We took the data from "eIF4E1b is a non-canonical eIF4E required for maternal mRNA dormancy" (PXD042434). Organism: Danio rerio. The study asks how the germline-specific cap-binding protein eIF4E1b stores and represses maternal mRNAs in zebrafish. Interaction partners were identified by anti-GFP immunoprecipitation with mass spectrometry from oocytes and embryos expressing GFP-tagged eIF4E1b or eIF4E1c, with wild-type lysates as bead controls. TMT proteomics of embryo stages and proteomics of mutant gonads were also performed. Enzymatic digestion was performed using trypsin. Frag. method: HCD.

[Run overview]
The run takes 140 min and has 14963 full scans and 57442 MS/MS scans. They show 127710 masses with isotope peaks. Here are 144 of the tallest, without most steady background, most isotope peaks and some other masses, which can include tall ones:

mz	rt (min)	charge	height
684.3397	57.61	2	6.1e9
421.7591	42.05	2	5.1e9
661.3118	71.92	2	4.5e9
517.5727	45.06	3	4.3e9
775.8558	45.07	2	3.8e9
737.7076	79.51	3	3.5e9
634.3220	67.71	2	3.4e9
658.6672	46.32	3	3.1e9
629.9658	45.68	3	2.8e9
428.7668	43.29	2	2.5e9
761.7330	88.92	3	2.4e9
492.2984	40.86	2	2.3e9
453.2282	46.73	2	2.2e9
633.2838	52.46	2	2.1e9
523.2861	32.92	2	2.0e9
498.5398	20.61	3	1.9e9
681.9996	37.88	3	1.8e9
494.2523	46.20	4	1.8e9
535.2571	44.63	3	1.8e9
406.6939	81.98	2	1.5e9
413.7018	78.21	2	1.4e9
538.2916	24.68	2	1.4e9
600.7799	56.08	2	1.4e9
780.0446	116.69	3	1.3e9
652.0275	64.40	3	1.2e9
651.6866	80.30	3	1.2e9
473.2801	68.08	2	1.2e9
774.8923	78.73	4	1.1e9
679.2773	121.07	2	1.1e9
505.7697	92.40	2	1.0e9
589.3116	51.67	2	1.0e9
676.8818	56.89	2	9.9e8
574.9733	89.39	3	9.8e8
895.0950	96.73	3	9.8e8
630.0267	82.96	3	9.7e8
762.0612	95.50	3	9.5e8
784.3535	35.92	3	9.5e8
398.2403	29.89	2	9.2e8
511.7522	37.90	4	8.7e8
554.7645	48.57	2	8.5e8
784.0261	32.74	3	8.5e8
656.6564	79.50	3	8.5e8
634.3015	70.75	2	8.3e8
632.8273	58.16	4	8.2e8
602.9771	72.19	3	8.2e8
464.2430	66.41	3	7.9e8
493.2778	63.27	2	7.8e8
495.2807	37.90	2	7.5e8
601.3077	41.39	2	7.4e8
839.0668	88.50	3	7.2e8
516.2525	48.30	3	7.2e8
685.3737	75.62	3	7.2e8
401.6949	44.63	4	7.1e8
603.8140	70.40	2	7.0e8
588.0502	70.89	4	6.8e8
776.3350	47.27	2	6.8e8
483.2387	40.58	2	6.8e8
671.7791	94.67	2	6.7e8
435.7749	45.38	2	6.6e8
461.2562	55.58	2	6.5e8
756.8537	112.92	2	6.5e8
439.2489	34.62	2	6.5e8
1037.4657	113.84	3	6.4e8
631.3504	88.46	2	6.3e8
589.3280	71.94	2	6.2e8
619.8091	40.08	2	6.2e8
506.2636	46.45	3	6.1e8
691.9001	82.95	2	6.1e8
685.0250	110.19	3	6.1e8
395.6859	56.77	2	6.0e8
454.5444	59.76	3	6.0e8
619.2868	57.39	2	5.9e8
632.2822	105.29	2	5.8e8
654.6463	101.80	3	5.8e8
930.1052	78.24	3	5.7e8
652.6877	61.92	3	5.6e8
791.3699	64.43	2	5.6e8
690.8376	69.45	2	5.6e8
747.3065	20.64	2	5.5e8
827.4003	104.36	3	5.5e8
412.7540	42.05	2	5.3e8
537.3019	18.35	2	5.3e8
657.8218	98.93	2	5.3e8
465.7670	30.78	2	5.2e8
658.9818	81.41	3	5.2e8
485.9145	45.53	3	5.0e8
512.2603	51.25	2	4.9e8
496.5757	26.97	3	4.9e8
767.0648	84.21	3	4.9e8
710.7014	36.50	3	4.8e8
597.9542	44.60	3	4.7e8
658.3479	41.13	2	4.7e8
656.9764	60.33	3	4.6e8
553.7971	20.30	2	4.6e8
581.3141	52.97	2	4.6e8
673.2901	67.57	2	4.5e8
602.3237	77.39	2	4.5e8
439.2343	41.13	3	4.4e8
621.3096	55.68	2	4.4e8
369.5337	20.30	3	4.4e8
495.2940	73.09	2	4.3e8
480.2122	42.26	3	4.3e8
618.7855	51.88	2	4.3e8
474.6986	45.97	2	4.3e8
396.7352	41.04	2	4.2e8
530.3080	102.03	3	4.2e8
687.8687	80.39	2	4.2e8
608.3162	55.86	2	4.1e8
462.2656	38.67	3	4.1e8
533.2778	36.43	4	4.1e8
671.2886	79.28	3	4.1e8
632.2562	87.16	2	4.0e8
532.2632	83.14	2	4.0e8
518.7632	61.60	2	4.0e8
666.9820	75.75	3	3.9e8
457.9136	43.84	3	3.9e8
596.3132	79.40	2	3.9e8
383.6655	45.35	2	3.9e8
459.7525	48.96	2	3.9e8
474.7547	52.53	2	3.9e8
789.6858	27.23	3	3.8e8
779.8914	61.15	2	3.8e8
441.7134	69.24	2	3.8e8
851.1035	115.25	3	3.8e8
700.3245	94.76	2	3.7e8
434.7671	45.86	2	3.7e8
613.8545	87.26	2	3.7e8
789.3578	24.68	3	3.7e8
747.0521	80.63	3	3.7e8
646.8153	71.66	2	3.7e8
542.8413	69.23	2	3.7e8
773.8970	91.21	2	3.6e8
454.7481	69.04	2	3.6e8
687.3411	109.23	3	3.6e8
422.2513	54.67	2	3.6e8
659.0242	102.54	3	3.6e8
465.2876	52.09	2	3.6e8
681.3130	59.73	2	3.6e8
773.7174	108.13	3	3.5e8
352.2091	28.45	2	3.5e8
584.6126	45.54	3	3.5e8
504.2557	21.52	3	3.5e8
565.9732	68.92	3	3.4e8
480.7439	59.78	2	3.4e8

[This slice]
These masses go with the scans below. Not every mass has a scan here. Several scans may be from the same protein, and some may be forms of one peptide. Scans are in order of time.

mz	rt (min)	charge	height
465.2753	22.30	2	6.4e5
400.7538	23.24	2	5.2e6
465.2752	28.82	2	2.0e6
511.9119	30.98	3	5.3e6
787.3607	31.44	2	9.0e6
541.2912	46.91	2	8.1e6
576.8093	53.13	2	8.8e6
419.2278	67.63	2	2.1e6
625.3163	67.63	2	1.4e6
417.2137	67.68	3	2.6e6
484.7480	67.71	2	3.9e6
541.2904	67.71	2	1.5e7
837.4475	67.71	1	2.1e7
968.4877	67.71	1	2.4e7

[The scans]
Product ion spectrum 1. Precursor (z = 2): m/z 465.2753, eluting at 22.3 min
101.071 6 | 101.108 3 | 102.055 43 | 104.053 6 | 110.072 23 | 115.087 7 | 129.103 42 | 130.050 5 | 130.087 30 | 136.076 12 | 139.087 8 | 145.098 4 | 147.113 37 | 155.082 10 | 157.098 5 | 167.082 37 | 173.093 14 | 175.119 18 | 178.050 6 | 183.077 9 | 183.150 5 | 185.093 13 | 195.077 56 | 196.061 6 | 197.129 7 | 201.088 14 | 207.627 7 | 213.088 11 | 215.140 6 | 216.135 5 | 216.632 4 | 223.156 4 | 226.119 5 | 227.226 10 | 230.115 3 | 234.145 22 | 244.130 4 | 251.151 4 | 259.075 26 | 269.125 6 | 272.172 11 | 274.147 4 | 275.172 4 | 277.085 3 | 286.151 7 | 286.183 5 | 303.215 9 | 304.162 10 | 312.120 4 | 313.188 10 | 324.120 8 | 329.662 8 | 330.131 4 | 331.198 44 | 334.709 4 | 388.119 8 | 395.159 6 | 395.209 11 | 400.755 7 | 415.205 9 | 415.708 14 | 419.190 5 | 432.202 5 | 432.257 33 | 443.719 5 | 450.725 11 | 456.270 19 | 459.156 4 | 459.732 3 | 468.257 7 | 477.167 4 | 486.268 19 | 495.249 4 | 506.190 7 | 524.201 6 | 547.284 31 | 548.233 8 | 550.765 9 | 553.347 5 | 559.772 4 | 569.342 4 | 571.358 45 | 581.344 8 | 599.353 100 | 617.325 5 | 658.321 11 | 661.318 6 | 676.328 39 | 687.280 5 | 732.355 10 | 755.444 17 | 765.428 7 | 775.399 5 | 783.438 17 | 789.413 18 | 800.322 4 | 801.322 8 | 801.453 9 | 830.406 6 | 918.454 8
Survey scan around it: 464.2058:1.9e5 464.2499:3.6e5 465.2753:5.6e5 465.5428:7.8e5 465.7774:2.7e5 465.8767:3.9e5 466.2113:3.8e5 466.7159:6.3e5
ID: ERLSLPSK
Probability: 0.95
Other candidates: none
Protein: Eukaryotic translation initiation factor 4E family member 1c isoform X1 (eif4e1c, A0AC58H109)
Fragment ions:
101.108,Imm-K
102.055,a1
129.103,y1-H2O
130.087,y1-NH3
147.113,y1
216.135,y2-H2O
234.145,y2
269.125,b2-NH3
286.151,b2
313.188,y3-H2O
331.198,y3
400.755,y7++
456.270,precursor-H2O++
468.257,b4-H2O
486.268,b4
571.358,a5
581.344,b5-H2O
599.353,b5
755.444,a7
765.428,b7-H2O
783.438,b7
Probably mixed in: EM(+15.99)EAELEDERK [z=3] - b2 277.085, y2 303.215, y3 432.257, b4 477.167, y4 547.284, y5 676.328, y6 789.413, y7 918.454

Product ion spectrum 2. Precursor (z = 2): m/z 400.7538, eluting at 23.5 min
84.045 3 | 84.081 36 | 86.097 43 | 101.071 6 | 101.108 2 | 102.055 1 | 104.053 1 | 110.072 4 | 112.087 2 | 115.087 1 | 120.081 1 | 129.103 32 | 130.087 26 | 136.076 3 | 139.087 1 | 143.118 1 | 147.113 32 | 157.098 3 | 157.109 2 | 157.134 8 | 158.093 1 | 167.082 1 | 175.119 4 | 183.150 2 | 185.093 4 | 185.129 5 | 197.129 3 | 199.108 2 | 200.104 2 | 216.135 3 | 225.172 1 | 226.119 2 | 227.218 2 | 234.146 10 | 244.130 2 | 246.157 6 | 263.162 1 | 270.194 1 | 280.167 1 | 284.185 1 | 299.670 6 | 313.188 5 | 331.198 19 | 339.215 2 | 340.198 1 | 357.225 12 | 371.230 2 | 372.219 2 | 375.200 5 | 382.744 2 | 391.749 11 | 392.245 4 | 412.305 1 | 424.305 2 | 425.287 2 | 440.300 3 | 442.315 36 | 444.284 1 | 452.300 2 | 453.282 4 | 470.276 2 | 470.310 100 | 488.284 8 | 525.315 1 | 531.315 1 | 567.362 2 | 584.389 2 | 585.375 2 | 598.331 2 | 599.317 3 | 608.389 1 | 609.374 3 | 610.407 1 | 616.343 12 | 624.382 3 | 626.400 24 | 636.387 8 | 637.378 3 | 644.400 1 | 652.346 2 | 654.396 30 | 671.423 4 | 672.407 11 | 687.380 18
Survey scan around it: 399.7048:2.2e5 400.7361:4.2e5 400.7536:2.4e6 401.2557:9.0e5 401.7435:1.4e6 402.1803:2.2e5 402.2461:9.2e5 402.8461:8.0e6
Against scan 1, this peptide measures about 129.04 Da lighter. Recurring here: scan 1's y1, y2 and y3. Moved by the same mass: that scan's b4 to 357.225 (b3 here), b5 to 470.310 (b4 here), b7 to 654.396 (b6 here).
ID: RLSLPSK
Probability: 0.99
Other candidates: none
Protein: Eukaryotic translation initiation factor 4E family member 1c isoform X1 (eif4e1c, A0AC58H109)
Fragment ions:
84.081,Imm-K-NH3
86.097,Imm-L/I
101.108,Imm-K
112.087,Imm-R-NH3
129.103,y1-H2O
130.087,y1-NH3
147.113,y1
157.098,int PS-CO
167.082,int PS-H2O
185.093,int PS
216.135,y2-H2O
234.146,y2
270.194,b2
284.185,b5++
313.188,y3-H2O
331.198,y3
339.215,b3-H2O
340.198,b3-NH3
357.225,b3
391.749,precursor-H2O++
392.245,precursor-NH3++
442.315,a4
444.284,y4
452.300,b4-H2O
453.282,b4-NH3
470.310,b4
531.315,y5
567.362,b5
626.400,a6
636.387,b6-H2O
644.400,y6
654.396,b6

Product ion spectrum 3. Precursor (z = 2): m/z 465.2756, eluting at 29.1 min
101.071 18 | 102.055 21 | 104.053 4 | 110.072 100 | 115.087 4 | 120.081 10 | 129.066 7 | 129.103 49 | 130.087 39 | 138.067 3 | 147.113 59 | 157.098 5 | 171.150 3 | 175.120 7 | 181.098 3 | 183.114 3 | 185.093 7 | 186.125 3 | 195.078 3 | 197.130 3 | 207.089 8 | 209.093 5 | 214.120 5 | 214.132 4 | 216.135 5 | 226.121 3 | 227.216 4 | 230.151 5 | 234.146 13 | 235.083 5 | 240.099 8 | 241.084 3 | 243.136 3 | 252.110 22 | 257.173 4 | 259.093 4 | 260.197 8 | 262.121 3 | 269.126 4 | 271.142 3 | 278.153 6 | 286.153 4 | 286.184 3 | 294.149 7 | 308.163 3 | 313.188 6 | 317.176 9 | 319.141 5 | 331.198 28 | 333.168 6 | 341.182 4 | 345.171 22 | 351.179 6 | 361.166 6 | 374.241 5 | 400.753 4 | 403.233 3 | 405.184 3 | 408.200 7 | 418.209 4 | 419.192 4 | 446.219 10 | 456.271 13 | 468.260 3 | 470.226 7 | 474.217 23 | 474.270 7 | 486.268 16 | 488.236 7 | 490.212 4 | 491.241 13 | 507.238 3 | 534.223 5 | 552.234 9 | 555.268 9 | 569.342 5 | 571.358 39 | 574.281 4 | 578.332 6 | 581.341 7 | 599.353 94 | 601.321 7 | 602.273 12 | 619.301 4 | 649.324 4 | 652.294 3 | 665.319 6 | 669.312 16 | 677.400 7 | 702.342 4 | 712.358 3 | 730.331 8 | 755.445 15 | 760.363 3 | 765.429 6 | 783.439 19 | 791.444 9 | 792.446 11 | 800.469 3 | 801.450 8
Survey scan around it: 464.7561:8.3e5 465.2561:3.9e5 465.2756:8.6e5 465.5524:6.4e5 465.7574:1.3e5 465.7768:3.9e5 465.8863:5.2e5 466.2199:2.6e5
The same precursor as scan 1, but 7 min later. The peaks in common include that scan's b2, b4, b5, b7, y1, y2, y3 and y7++.
ID: ERLSLPSK
Probability: 0.95
Other candidates: none
Protein: Eukaryotic translation initiation factor 4E family member 1c isoform X1 (eif4e1c, A0AC58H109)
Fragment ions:
102.055,a1
129.103,y1-H2O
130.087,y1-NH3
147.113,y1
214.132,y4-NH3++
216.135,y2-H2O
234.146,y2
269.126,b2-NH3
286.153,b2
313.188,y3-H2O
331.198,y3
400.753,y7++
456.271,precursor-H2O++
468.260,b4-H2O
486.268,b4
571.358,a5
581.341,b5-H2O
599.353,b5
755.445,a7
765.429,b7-H2O
783.439,b7
Probably mixed in: RGMEQQLEEM(+15.99)K [z=3] - y2 294.149, b3 345.171, b4 474.217, y4 552.234, b5 602.273, y5 665.319, b6 730.331

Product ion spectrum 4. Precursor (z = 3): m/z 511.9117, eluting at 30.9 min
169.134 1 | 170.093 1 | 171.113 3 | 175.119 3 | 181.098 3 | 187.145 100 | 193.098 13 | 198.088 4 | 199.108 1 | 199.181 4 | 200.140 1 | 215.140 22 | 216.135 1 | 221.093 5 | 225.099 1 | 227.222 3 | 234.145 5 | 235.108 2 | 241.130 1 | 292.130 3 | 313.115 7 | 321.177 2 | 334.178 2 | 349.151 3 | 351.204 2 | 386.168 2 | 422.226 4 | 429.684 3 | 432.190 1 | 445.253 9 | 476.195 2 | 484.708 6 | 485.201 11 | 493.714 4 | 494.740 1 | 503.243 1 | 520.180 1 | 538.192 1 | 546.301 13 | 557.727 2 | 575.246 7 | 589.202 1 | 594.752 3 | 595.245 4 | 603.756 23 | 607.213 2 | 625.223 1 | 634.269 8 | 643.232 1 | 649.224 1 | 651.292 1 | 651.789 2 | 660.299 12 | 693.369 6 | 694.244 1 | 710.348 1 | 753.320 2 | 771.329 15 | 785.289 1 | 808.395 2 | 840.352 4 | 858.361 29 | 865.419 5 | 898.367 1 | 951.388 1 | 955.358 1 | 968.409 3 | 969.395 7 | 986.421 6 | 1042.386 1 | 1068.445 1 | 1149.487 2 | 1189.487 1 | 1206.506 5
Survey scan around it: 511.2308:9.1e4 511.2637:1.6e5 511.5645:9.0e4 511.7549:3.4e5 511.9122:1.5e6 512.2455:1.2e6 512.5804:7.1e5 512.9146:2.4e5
ID: TLIGYQSHD(-18.01)DTSSK
Probability: 0.45
Other candidates: TLIGYQSHDD(-18.01)TSSK [0.45]
Protein: Eukaryotic translation initiation factor 4E family member 1c isoform X1 (eif4e1c, A0AC58H109)
Fragment ions for the first candidate:
171.113,int IG
187.145,a2
193.098,int GY-CO
215.140,b2
216.135,y2-H2O
221.093,int GY
225.099,int SH
234.145,y2
292.130,int YQ
321.177,y3
334.178,int IGY
349.151,int GYQ
386.168,y7++
422.226,y4
429.684,y8++
484.708,y9-H2O++
485.201,y9-NH3++
493.714,y9++
575.246,y10++
594.752,y11-H2O++
595.245,y11-NH3++
603.756,y11++
634.269,y6
651.292,y12-H2O++
651.789,y12-NH3++
660.299,y12++
753.320,y7-H2O
771.329,y7
840.352,y8-H2O
858.361,y8
968.409,y9-H2O
969.395,y9-NH3
986.421,y9
1149.487,y10
1189.487,y11-NH3
1206.506,y11

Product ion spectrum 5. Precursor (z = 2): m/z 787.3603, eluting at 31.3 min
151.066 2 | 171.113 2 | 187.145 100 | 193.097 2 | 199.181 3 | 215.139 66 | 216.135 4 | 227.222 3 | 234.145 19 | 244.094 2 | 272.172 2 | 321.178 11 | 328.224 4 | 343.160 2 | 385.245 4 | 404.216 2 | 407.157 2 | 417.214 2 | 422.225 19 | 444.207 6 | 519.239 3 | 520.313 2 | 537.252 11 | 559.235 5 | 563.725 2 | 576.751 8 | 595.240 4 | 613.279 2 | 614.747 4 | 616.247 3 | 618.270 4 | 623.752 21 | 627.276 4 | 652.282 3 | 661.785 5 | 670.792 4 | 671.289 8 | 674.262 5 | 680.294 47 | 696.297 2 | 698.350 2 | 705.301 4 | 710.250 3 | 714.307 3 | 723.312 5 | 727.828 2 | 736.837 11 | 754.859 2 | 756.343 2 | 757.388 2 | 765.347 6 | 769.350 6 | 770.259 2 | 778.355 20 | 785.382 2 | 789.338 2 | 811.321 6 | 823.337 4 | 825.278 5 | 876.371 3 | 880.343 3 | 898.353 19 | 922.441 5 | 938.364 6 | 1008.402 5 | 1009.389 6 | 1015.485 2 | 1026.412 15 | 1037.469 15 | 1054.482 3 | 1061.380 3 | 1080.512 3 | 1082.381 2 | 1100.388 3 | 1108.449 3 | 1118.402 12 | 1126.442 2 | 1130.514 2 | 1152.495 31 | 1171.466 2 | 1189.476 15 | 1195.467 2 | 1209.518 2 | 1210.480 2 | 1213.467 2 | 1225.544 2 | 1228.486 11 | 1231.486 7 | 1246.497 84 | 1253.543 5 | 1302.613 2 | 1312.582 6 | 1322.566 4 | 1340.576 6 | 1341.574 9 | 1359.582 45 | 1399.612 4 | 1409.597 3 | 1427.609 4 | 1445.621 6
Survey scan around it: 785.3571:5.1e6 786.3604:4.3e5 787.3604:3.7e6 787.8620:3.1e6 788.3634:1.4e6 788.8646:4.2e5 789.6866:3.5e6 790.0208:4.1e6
ID: unassigned

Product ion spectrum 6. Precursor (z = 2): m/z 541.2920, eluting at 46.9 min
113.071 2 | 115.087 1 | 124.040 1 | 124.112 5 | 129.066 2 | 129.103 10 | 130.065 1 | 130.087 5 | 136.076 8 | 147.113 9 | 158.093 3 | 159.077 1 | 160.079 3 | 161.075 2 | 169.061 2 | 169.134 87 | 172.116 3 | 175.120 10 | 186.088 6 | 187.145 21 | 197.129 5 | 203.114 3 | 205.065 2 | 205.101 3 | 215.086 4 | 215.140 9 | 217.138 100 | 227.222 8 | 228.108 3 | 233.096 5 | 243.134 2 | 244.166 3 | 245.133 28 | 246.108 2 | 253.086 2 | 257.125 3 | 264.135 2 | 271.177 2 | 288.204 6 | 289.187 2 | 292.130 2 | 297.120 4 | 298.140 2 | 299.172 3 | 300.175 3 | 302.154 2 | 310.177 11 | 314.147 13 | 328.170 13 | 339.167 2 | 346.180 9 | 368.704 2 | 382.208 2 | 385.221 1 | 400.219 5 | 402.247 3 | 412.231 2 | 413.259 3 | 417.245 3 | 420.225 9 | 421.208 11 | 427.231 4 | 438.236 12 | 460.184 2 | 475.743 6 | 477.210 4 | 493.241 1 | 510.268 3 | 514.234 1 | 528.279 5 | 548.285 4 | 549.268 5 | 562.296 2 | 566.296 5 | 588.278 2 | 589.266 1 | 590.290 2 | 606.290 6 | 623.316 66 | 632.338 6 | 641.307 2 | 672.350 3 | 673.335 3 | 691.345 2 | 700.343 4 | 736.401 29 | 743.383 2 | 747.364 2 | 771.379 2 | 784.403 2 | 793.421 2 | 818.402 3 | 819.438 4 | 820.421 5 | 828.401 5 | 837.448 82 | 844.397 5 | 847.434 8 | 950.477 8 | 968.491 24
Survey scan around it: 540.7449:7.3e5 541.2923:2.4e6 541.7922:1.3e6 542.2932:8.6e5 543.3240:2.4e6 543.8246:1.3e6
ID: IMTIGQQYK
Probability: 0.99
Other candidates: none
Protein: Eukaryotic translation initiation factor 4E family member 1c isoform X1 (eif4e1c, A0AC58H109)
Fragment ions:
129.103,y1-H2O
130.087,y1-NH3
136.076,Imm-Y
147.113,y1
158.093,int GQ-CO
186.088,int GQ
187.145,int TI-CO
197.129,int TI-H2O
205.101,int MT-CO
215.086,int MT-H2O
215.140,int TI
217.138,a2
233.096,int MT
245.133,b2
257.125,int QQ
264.135,int QY-CO
292.130,int QY
299.172,int IGQ
310.177,y2
314.147,int GQQ
328.170,b3-H2O
346.180,b3
368.704,y6++
400.219,int TIGQ
420.225,y3-H2O
421.208,y3-NH3
427.231,int IGQQ
438.236,y3
475.743,y8-H2O++
477.210,int GQQY
548.285,y4-H2O
549.268,y4-NH3
566.296,y4
606.290,y5-NH3
623.316,y5
736.401,y6
819.438,y7-H2O
820.421,y7-NH3
837.448,y7
950.477,y8-H2O
968.491,y8

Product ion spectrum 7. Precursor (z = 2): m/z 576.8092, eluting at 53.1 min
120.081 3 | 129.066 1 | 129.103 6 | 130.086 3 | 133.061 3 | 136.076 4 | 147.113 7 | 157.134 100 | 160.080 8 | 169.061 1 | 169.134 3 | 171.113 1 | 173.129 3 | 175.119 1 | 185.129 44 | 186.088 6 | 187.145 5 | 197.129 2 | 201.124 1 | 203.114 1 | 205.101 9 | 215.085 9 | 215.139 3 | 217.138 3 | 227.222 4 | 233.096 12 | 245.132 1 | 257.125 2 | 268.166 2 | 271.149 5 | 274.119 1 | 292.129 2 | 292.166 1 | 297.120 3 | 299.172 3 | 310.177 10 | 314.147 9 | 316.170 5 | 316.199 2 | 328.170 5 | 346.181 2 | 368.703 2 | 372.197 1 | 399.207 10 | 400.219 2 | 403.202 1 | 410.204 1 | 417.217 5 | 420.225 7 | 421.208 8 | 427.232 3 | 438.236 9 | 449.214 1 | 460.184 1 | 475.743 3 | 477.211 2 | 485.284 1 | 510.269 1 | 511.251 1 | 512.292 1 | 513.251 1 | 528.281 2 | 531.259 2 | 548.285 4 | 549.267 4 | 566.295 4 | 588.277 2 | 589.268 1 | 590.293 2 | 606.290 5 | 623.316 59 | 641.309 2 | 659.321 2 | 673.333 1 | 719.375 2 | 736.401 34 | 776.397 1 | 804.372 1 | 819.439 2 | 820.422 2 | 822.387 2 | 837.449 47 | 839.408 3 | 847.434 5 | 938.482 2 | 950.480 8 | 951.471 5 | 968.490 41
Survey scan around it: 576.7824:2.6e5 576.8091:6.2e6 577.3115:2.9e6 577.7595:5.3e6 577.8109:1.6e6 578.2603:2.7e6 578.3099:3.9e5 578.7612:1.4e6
Compared with scan 6, the neutral mass is about 71.03 Da heavier. The peaks in common include scan 6's y2, y3, y4, y5, y6, y6++, y7 and y8. Moved by the same mass: that scan's b2 to 316.170 (b3 here), b3 to 417.217 (b4 here).
ID: AIMTIGQQYK
Probability: 0.99
Other candidates: none
Protein: Eukaryotic translation initiation factor 4E family member 1c isoform X1 (eif4e1c, A0AC58H109)
Fragment ions:
129.103,y1-H2O
130.086,y1-NH3
136.076,Imm-Y
147.113,y1
157.134,a2
171.113,int IG
185.129,b2
186.088,int GQ
187.145,int TI-CO
197.129,int TI-H2O
205.101,int MT-CO
215.085,int MT-H2O
215.139,int TI
217.138,int IM-CO
233.096,int MT
245.132,int IM
257.125,int QQ
292.129,int QY
292.166,y2-H2O
299.172,int IGQ
310.177,y2
314.147,int GQQ
316.170,b3
328.170,int IMT-H2O
346.181,int IMT
368.703,y6++
399.207,b4-H2O
400.219,int TIGQ
403.202,int MTIG
417.217,b4
420.225,y3-H2O
421.208,y3-NH3
427.232,int IGQQ
438.236,y3
475.743,y8-H2O++
477.211,int GQQY
512.292,b5-H2O
548.285,y4-H2O
549.267,y4-NH3
566.295,y4
606.290,y5-NH3
623.316,y5
719.375,y6-NH3
736.401,y6
819.439,y7-H2O
820.422,y7-NH3
837.449,y7
950.480,y8-H2O
951.471,y8-NH3
968.490,y8

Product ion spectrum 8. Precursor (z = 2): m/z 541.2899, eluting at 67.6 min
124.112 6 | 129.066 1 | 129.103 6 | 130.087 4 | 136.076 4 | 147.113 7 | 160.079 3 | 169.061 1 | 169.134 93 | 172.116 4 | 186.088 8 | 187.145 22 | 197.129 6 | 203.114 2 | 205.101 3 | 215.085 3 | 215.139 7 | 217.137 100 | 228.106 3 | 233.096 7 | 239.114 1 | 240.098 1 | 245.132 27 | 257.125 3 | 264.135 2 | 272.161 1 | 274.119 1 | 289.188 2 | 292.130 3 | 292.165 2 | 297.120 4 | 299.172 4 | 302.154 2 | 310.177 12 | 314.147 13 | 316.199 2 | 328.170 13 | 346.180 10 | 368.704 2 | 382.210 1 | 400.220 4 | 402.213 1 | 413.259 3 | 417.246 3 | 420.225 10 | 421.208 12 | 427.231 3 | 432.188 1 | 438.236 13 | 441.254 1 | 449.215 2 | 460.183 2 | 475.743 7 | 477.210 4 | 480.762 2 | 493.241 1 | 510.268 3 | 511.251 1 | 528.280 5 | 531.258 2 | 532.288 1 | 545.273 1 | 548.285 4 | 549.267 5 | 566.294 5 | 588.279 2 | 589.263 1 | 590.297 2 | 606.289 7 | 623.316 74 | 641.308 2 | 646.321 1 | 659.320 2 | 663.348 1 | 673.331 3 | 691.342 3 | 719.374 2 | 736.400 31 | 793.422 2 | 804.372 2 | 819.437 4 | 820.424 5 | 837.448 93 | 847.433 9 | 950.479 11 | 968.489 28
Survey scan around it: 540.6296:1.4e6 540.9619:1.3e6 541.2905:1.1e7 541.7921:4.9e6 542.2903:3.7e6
Same precursor as scan 6, but 21 min later. Recurring here: that scan's y2, y3, y4, y5, y6, y6++, y7 and y8.
ID: IMTIGQQYK
Probability: 0.99
Other candidates: none
Protein: Eukaryotic translation initiation factor 4E family member 1c isoform X1 (eif4e1c, A0AC58H109)
Fragment ions:
129.103,y1-H2O
130.087,y1-NH3
136.076,Imm-Y
147.113,y1
186.088,int GQ
187.145,int TI-CO
197.129,int TI-H2O
205.101,int MT-CO
215.085,int MT-H2O
215.139,int TI
217.137,a2
233.096,int MT
245.132,b2
257.125,int QQ
264.135,int QY-CO
272.161,int TIG
292.130,int QY
292.165,y2-H2O
299.172,int IGQ
310.177,y2
314.147,int GQQ
328.170,b3-H2O
346.180,b3
368.704,y6++
400.220,int TIGQ
420.225,y3-H2O
421.208,y3-NH3
427.231,int IGQQ
438.236,y3
441.254,b4-H2O
475.743,y8-H2O++
477.210,int GQQY
532.288,precursor-H2O++
548.285,y4-H2O
549.267,y4-NH3
566.294,y4
606.289,y5-NH3
623.316,y5
719.374,y6-NH3
736.400,y6
819.437,y7-H2O
820.424,y7-NH3
837.448,y7
950.479,y8-H2O
968.489,y8

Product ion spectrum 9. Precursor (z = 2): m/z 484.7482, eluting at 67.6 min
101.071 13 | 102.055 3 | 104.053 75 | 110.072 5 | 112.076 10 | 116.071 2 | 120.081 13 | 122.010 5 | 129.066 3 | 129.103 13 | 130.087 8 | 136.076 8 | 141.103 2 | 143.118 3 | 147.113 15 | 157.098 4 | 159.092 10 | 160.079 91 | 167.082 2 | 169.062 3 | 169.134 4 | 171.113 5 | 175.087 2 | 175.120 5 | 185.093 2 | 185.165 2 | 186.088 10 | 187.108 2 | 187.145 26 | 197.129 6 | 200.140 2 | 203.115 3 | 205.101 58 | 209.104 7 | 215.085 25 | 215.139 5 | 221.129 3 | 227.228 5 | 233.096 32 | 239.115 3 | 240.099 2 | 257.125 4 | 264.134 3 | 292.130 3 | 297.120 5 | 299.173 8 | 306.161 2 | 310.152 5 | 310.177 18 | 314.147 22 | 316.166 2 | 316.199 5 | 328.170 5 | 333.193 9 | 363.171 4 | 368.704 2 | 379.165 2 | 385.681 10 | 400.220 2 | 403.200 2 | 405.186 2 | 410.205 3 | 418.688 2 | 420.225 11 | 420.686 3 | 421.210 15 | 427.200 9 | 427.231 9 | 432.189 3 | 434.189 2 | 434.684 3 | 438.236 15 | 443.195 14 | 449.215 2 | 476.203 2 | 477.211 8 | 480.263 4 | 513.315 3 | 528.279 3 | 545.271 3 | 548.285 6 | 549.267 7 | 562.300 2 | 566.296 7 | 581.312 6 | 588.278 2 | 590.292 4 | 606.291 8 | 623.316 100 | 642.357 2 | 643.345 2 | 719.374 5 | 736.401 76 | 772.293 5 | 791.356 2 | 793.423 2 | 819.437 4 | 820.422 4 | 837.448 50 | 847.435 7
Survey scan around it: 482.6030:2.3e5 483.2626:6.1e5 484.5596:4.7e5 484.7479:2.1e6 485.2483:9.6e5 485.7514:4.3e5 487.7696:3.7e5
Against scan 8, this peptide measures about 113.08 Da lighter. The two peak together, so the shorter may have broken off the longer in the ion source. The peaks in common include scan 8's y1, y2, y3, y4, y5, y6, y6++ and y7. Moved by the same mass: that scan's b3 to 233.096 (b2 here).
ID: MTIGQQYK
Probability: 0.99
Other candidates: none
Protein: Eukaryotic translation initiation factor 4E family member 1c isoform X1 (eif4e1c, A0AC58H109)
Fragment ions:
101.071,Imm-Q
104.053,Imm-M
129.103,y1-H2O
130.087,y1-NH3
136.076,Imm-Y
143.118,int IG-CO
147.113,y1
171.113,int IG
186.088,int GQ
187.145,int TI-CO
197.129,int TI-H2O
205.101,a2
215.085,b2-H2O
215.139,int TI
233.096,b2
257.125,int QQ
264.134,int QY-CO
292.130,int QY
299.173,int IGQ
310.177,y2
314.147,int GQQ
328.170,b3-H2O
368.704,y6++
400.220,int TIGQ
403.200,b4
420.225,y3-H2O
421.210,y3-NH3
427.231,int IGQQ
438.236,y3
477.211,int GQQY
548.285,y4-H2O
549.267,y4-NH3
566.296,y4
606.291,y5-NH3
623.316,y5
719.374,y6-NH3
736.401,y6
819.437,y7-H2O
820.422,y7-NH3
837.448,y7

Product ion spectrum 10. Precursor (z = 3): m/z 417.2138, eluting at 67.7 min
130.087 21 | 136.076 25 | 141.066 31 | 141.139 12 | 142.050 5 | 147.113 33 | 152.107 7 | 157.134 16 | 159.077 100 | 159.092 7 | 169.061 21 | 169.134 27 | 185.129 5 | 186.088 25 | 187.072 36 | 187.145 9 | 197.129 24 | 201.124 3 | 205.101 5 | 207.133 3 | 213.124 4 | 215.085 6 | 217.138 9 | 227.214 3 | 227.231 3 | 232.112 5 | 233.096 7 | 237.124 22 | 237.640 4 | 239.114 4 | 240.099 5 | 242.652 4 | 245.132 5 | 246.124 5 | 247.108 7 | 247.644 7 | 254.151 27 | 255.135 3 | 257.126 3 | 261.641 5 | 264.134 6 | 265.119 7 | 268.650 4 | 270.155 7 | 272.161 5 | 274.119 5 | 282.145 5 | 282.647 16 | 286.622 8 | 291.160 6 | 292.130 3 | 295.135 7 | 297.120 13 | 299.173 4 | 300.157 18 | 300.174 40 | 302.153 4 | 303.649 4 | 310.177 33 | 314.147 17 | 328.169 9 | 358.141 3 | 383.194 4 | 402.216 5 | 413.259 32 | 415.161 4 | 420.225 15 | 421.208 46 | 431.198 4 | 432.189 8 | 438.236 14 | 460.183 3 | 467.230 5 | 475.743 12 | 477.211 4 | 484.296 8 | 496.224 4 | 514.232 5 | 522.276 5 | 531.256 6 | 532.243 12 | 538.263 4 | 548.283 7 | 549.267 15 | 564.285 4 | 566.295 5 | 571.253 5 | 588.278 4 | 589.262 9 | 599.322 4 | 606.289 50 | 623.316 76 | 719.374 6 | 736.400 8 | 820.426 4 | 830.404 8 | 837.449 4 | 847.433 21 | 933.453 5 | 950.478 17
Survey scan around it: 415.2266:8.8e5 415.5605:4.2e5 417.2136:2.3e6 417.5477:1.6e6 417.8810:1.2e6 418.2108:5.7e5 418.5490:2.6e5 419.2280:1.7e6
Relative to scan 7, the neutral mass is about 97.02 Da heavier. Shared peaks include scan 7's y1, y2, y3, y4, y5 and y6. Shifted by that mass: that scan's b4 to 514.232 (b5 here).
ID: DAIMT(-18.01)IGQQYK
Probability: 0.85
Other candidates: none
Protein: Eukaryotic translation initiation factor 4E family member 1c isoform X1 (eif4e1c, A0AC58H109)
Fragment ions:
130.087,y1-NH3
136.076,Imm-Y
147.113,y1
157.134,int AI-CO
159.077,a2
169.061,b2-H2O
169.134,int T(-18.01)I-CO
185.129,int AI
186.088,int GQ
187.072,b2
197.129,int T(-18.01)I
215.085,int MT(-18.01)
217.138,int IM-CO
245.132,int IM
254.151,int T(-18.01)IG
257.126,int QQ
264.134,int QY-CO
272.161,a3
282.145,b3-H2O
292.130,int QY
299.173,int IGQ
300.157,b3
303.649,y5-NH3++
310.177,y2
314.147,int GQQ
328.169,int IMT(-18.01)
420.225,y3-H2O
421.208,y3-NH3
431.198,b4
438.236,y3
467.230,y8-NH3++
475.743,y8++
477.211,int GQQY
496.224,b5-H2O
514.232,b5
548.283,y4-H2O
549.267,y4-NH3
566.295,y4
606.289,y5-NH3
623.316,y5
719.374,y6-NH3
736.400,y6
933.453,y8-NH3
950.478,y8

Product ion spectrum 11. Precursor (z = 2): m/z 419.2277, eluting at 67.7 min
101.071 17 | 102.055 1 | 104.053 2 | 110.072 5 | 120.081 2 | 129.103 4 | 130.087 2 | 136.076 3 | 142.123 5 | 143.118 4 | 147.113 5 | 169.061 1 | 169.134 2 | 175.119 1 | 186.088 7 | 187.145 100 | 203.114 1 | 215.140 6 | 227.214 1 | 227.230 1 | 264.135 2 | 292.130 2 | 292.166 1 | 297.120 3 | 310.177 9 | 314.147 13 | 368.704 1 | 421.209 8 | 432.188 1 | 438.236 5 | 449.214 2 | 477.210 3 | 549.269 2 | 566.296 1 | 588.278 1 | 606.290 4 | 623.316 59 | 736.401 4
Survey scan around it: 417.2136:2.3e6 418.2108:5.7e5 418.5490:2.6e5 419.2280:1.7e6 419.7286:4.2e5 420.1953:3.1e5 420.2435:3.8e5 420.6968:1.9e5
Relative to scan 9, this peptide measures about 131.04 Da lighter. Recurring here: that scan's y1, y2, y3, y4, y5, y6 and y6++.
ID: TIGQQYK
Probability: 0.99
Other candidates: none
Protein: Eukaryotic translation initiation factor 4E family member 1c isoform X1 (eif4e1c, A0AC58H109)
Fragment ions:
101.071,Imm-Q
129.103,y1-H2O
130.087,y1-NH3
136.076,Imm-Y
147.113,y1
186.088,int GQ
187.145,a2
215.140,b2
264.135,int QY-CO
292.130,int QY
292.166,y2-H2O
310.177,y2
314.147,int GQQ
368.704,y6++
421.209,y3-NH3
438.236,y3
477.210,int GQQY
549.269,y4-NH3
566.296,y4
606.290,y5-NH3
623.316,y5
736.401,y6

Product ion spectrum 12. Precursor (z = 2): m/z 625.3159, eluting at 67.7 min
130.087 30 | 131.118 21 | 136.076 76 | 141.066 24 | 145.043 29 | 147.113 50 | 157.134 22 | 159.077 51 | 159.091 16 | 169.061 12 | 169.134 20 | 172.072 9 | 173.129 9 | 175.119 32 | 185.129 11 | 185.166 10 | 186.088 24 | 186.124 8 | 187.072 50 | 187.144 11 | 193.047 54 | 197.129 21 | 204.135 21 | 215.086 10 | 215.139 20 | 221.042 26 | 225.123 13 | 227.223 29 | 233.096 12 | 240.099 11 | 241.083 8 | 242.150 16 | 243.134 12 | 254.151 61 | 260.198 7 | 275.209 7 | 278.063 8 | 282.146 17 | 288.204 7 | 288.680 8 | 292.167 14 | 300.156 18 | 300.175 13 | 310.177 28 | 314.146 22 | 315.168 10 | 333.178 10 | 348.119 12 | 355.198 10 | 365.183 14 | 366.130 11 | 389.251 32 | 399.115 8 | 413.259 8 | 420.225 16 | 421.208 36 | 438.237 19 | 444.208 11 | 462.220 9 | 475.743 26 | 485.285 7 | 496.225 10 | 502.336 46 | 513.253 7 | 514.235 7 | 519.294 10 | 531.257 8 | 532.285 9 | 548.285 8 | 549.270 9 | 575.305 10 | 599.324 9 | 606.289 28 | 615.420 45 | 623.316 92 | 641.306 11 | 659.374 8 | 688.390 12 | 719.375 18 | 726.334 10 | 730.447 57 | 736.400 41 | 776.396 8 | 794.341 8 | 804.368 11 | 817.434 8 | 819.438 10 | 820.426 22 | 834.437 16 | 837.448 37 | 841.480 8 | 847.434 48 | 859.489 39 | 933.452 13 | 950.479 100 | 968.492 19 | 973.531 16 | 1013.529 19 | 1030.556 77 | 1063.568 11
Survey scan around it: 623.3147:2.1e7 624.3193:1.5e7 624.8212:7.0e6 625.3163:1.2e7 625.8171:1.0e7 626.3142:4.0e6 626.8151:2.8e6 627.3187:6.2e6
ID: DAIMT(-18.01)IGQQYK
Probability: 0.50
Other candidates: none
Protein: Eukaryotic translation initiation factor 4E family member 1c isoform X1 (eif4e1c, A0AC58H109), if the peptide is right
Fragment ions:
130.087,y1-NH3
136.076,Imm-Y
147.113,y1
159.077,a2
169.061,b2-H2O
187.072,b2
254.151,int T(-18.01)IG
282.146,b3-H2O
292.167,y2-H2O
300.156,b3
310.177,y2
314.146,int GQQ
420.225,y3-H2O
421.208,y3-NH3
438.237,y3
475.743,y8++
496.225,b5-H2O
514.235,b5
532.285,y9++
548.285,y4-H2O
549.270,y4-NH3
606.289,y5-NH3
623.316,y5
719.375,y6-NH3
736.400,y6
819.438,y7
933.452,y8-NH3
950.479,y8
1063.568,y9

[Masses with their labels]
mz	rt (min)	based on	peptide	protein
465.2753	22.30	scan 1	ERLSLPSK	eif4e1c
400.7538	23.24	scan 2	RLSLPSK	eif4e1c
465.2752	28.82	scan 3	ERLSLPSK	eif4e1c
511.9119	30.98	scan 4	TLIGYQSHD(-18.01)DTSSK (site uncertain)	eif4e1c
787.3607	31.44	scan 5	no label	-
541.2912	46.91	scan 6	IMTIGQQYK	eif4e1c
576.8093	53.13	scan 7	AIMTIGQQYK	eif4e1c
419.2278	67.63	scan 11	TIGQQYK	eif4e1c
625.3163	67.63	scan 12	DAIMT(-18.01)IGQQYK (only a guess)	eif4e1c, if the peptide is right
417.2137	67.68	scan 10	DAIMT(-18.01)IGQQYK	eif4e1c
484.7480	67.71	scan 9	MTIGQQYK	eif4e1c
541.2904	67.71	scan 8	IMTIGQQYK	eif4e1c
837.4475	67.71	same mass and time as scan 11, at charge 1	TIGQQYK	eif4e1c
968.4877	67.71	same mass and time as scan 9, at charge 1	MTIGQQYK	eif4e1c

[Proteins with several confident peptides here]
- Scans 1, 2, 3, 4, 6, 7, 8, 9, 10 and 11: 8 peptides of Eukaryotic translation initiation factor 4E family member 1c isoform X1 (eif4e1c, A0AC58H109). These scans cover residues 221-253 of its 264 residues. Scan 12 may belong here too.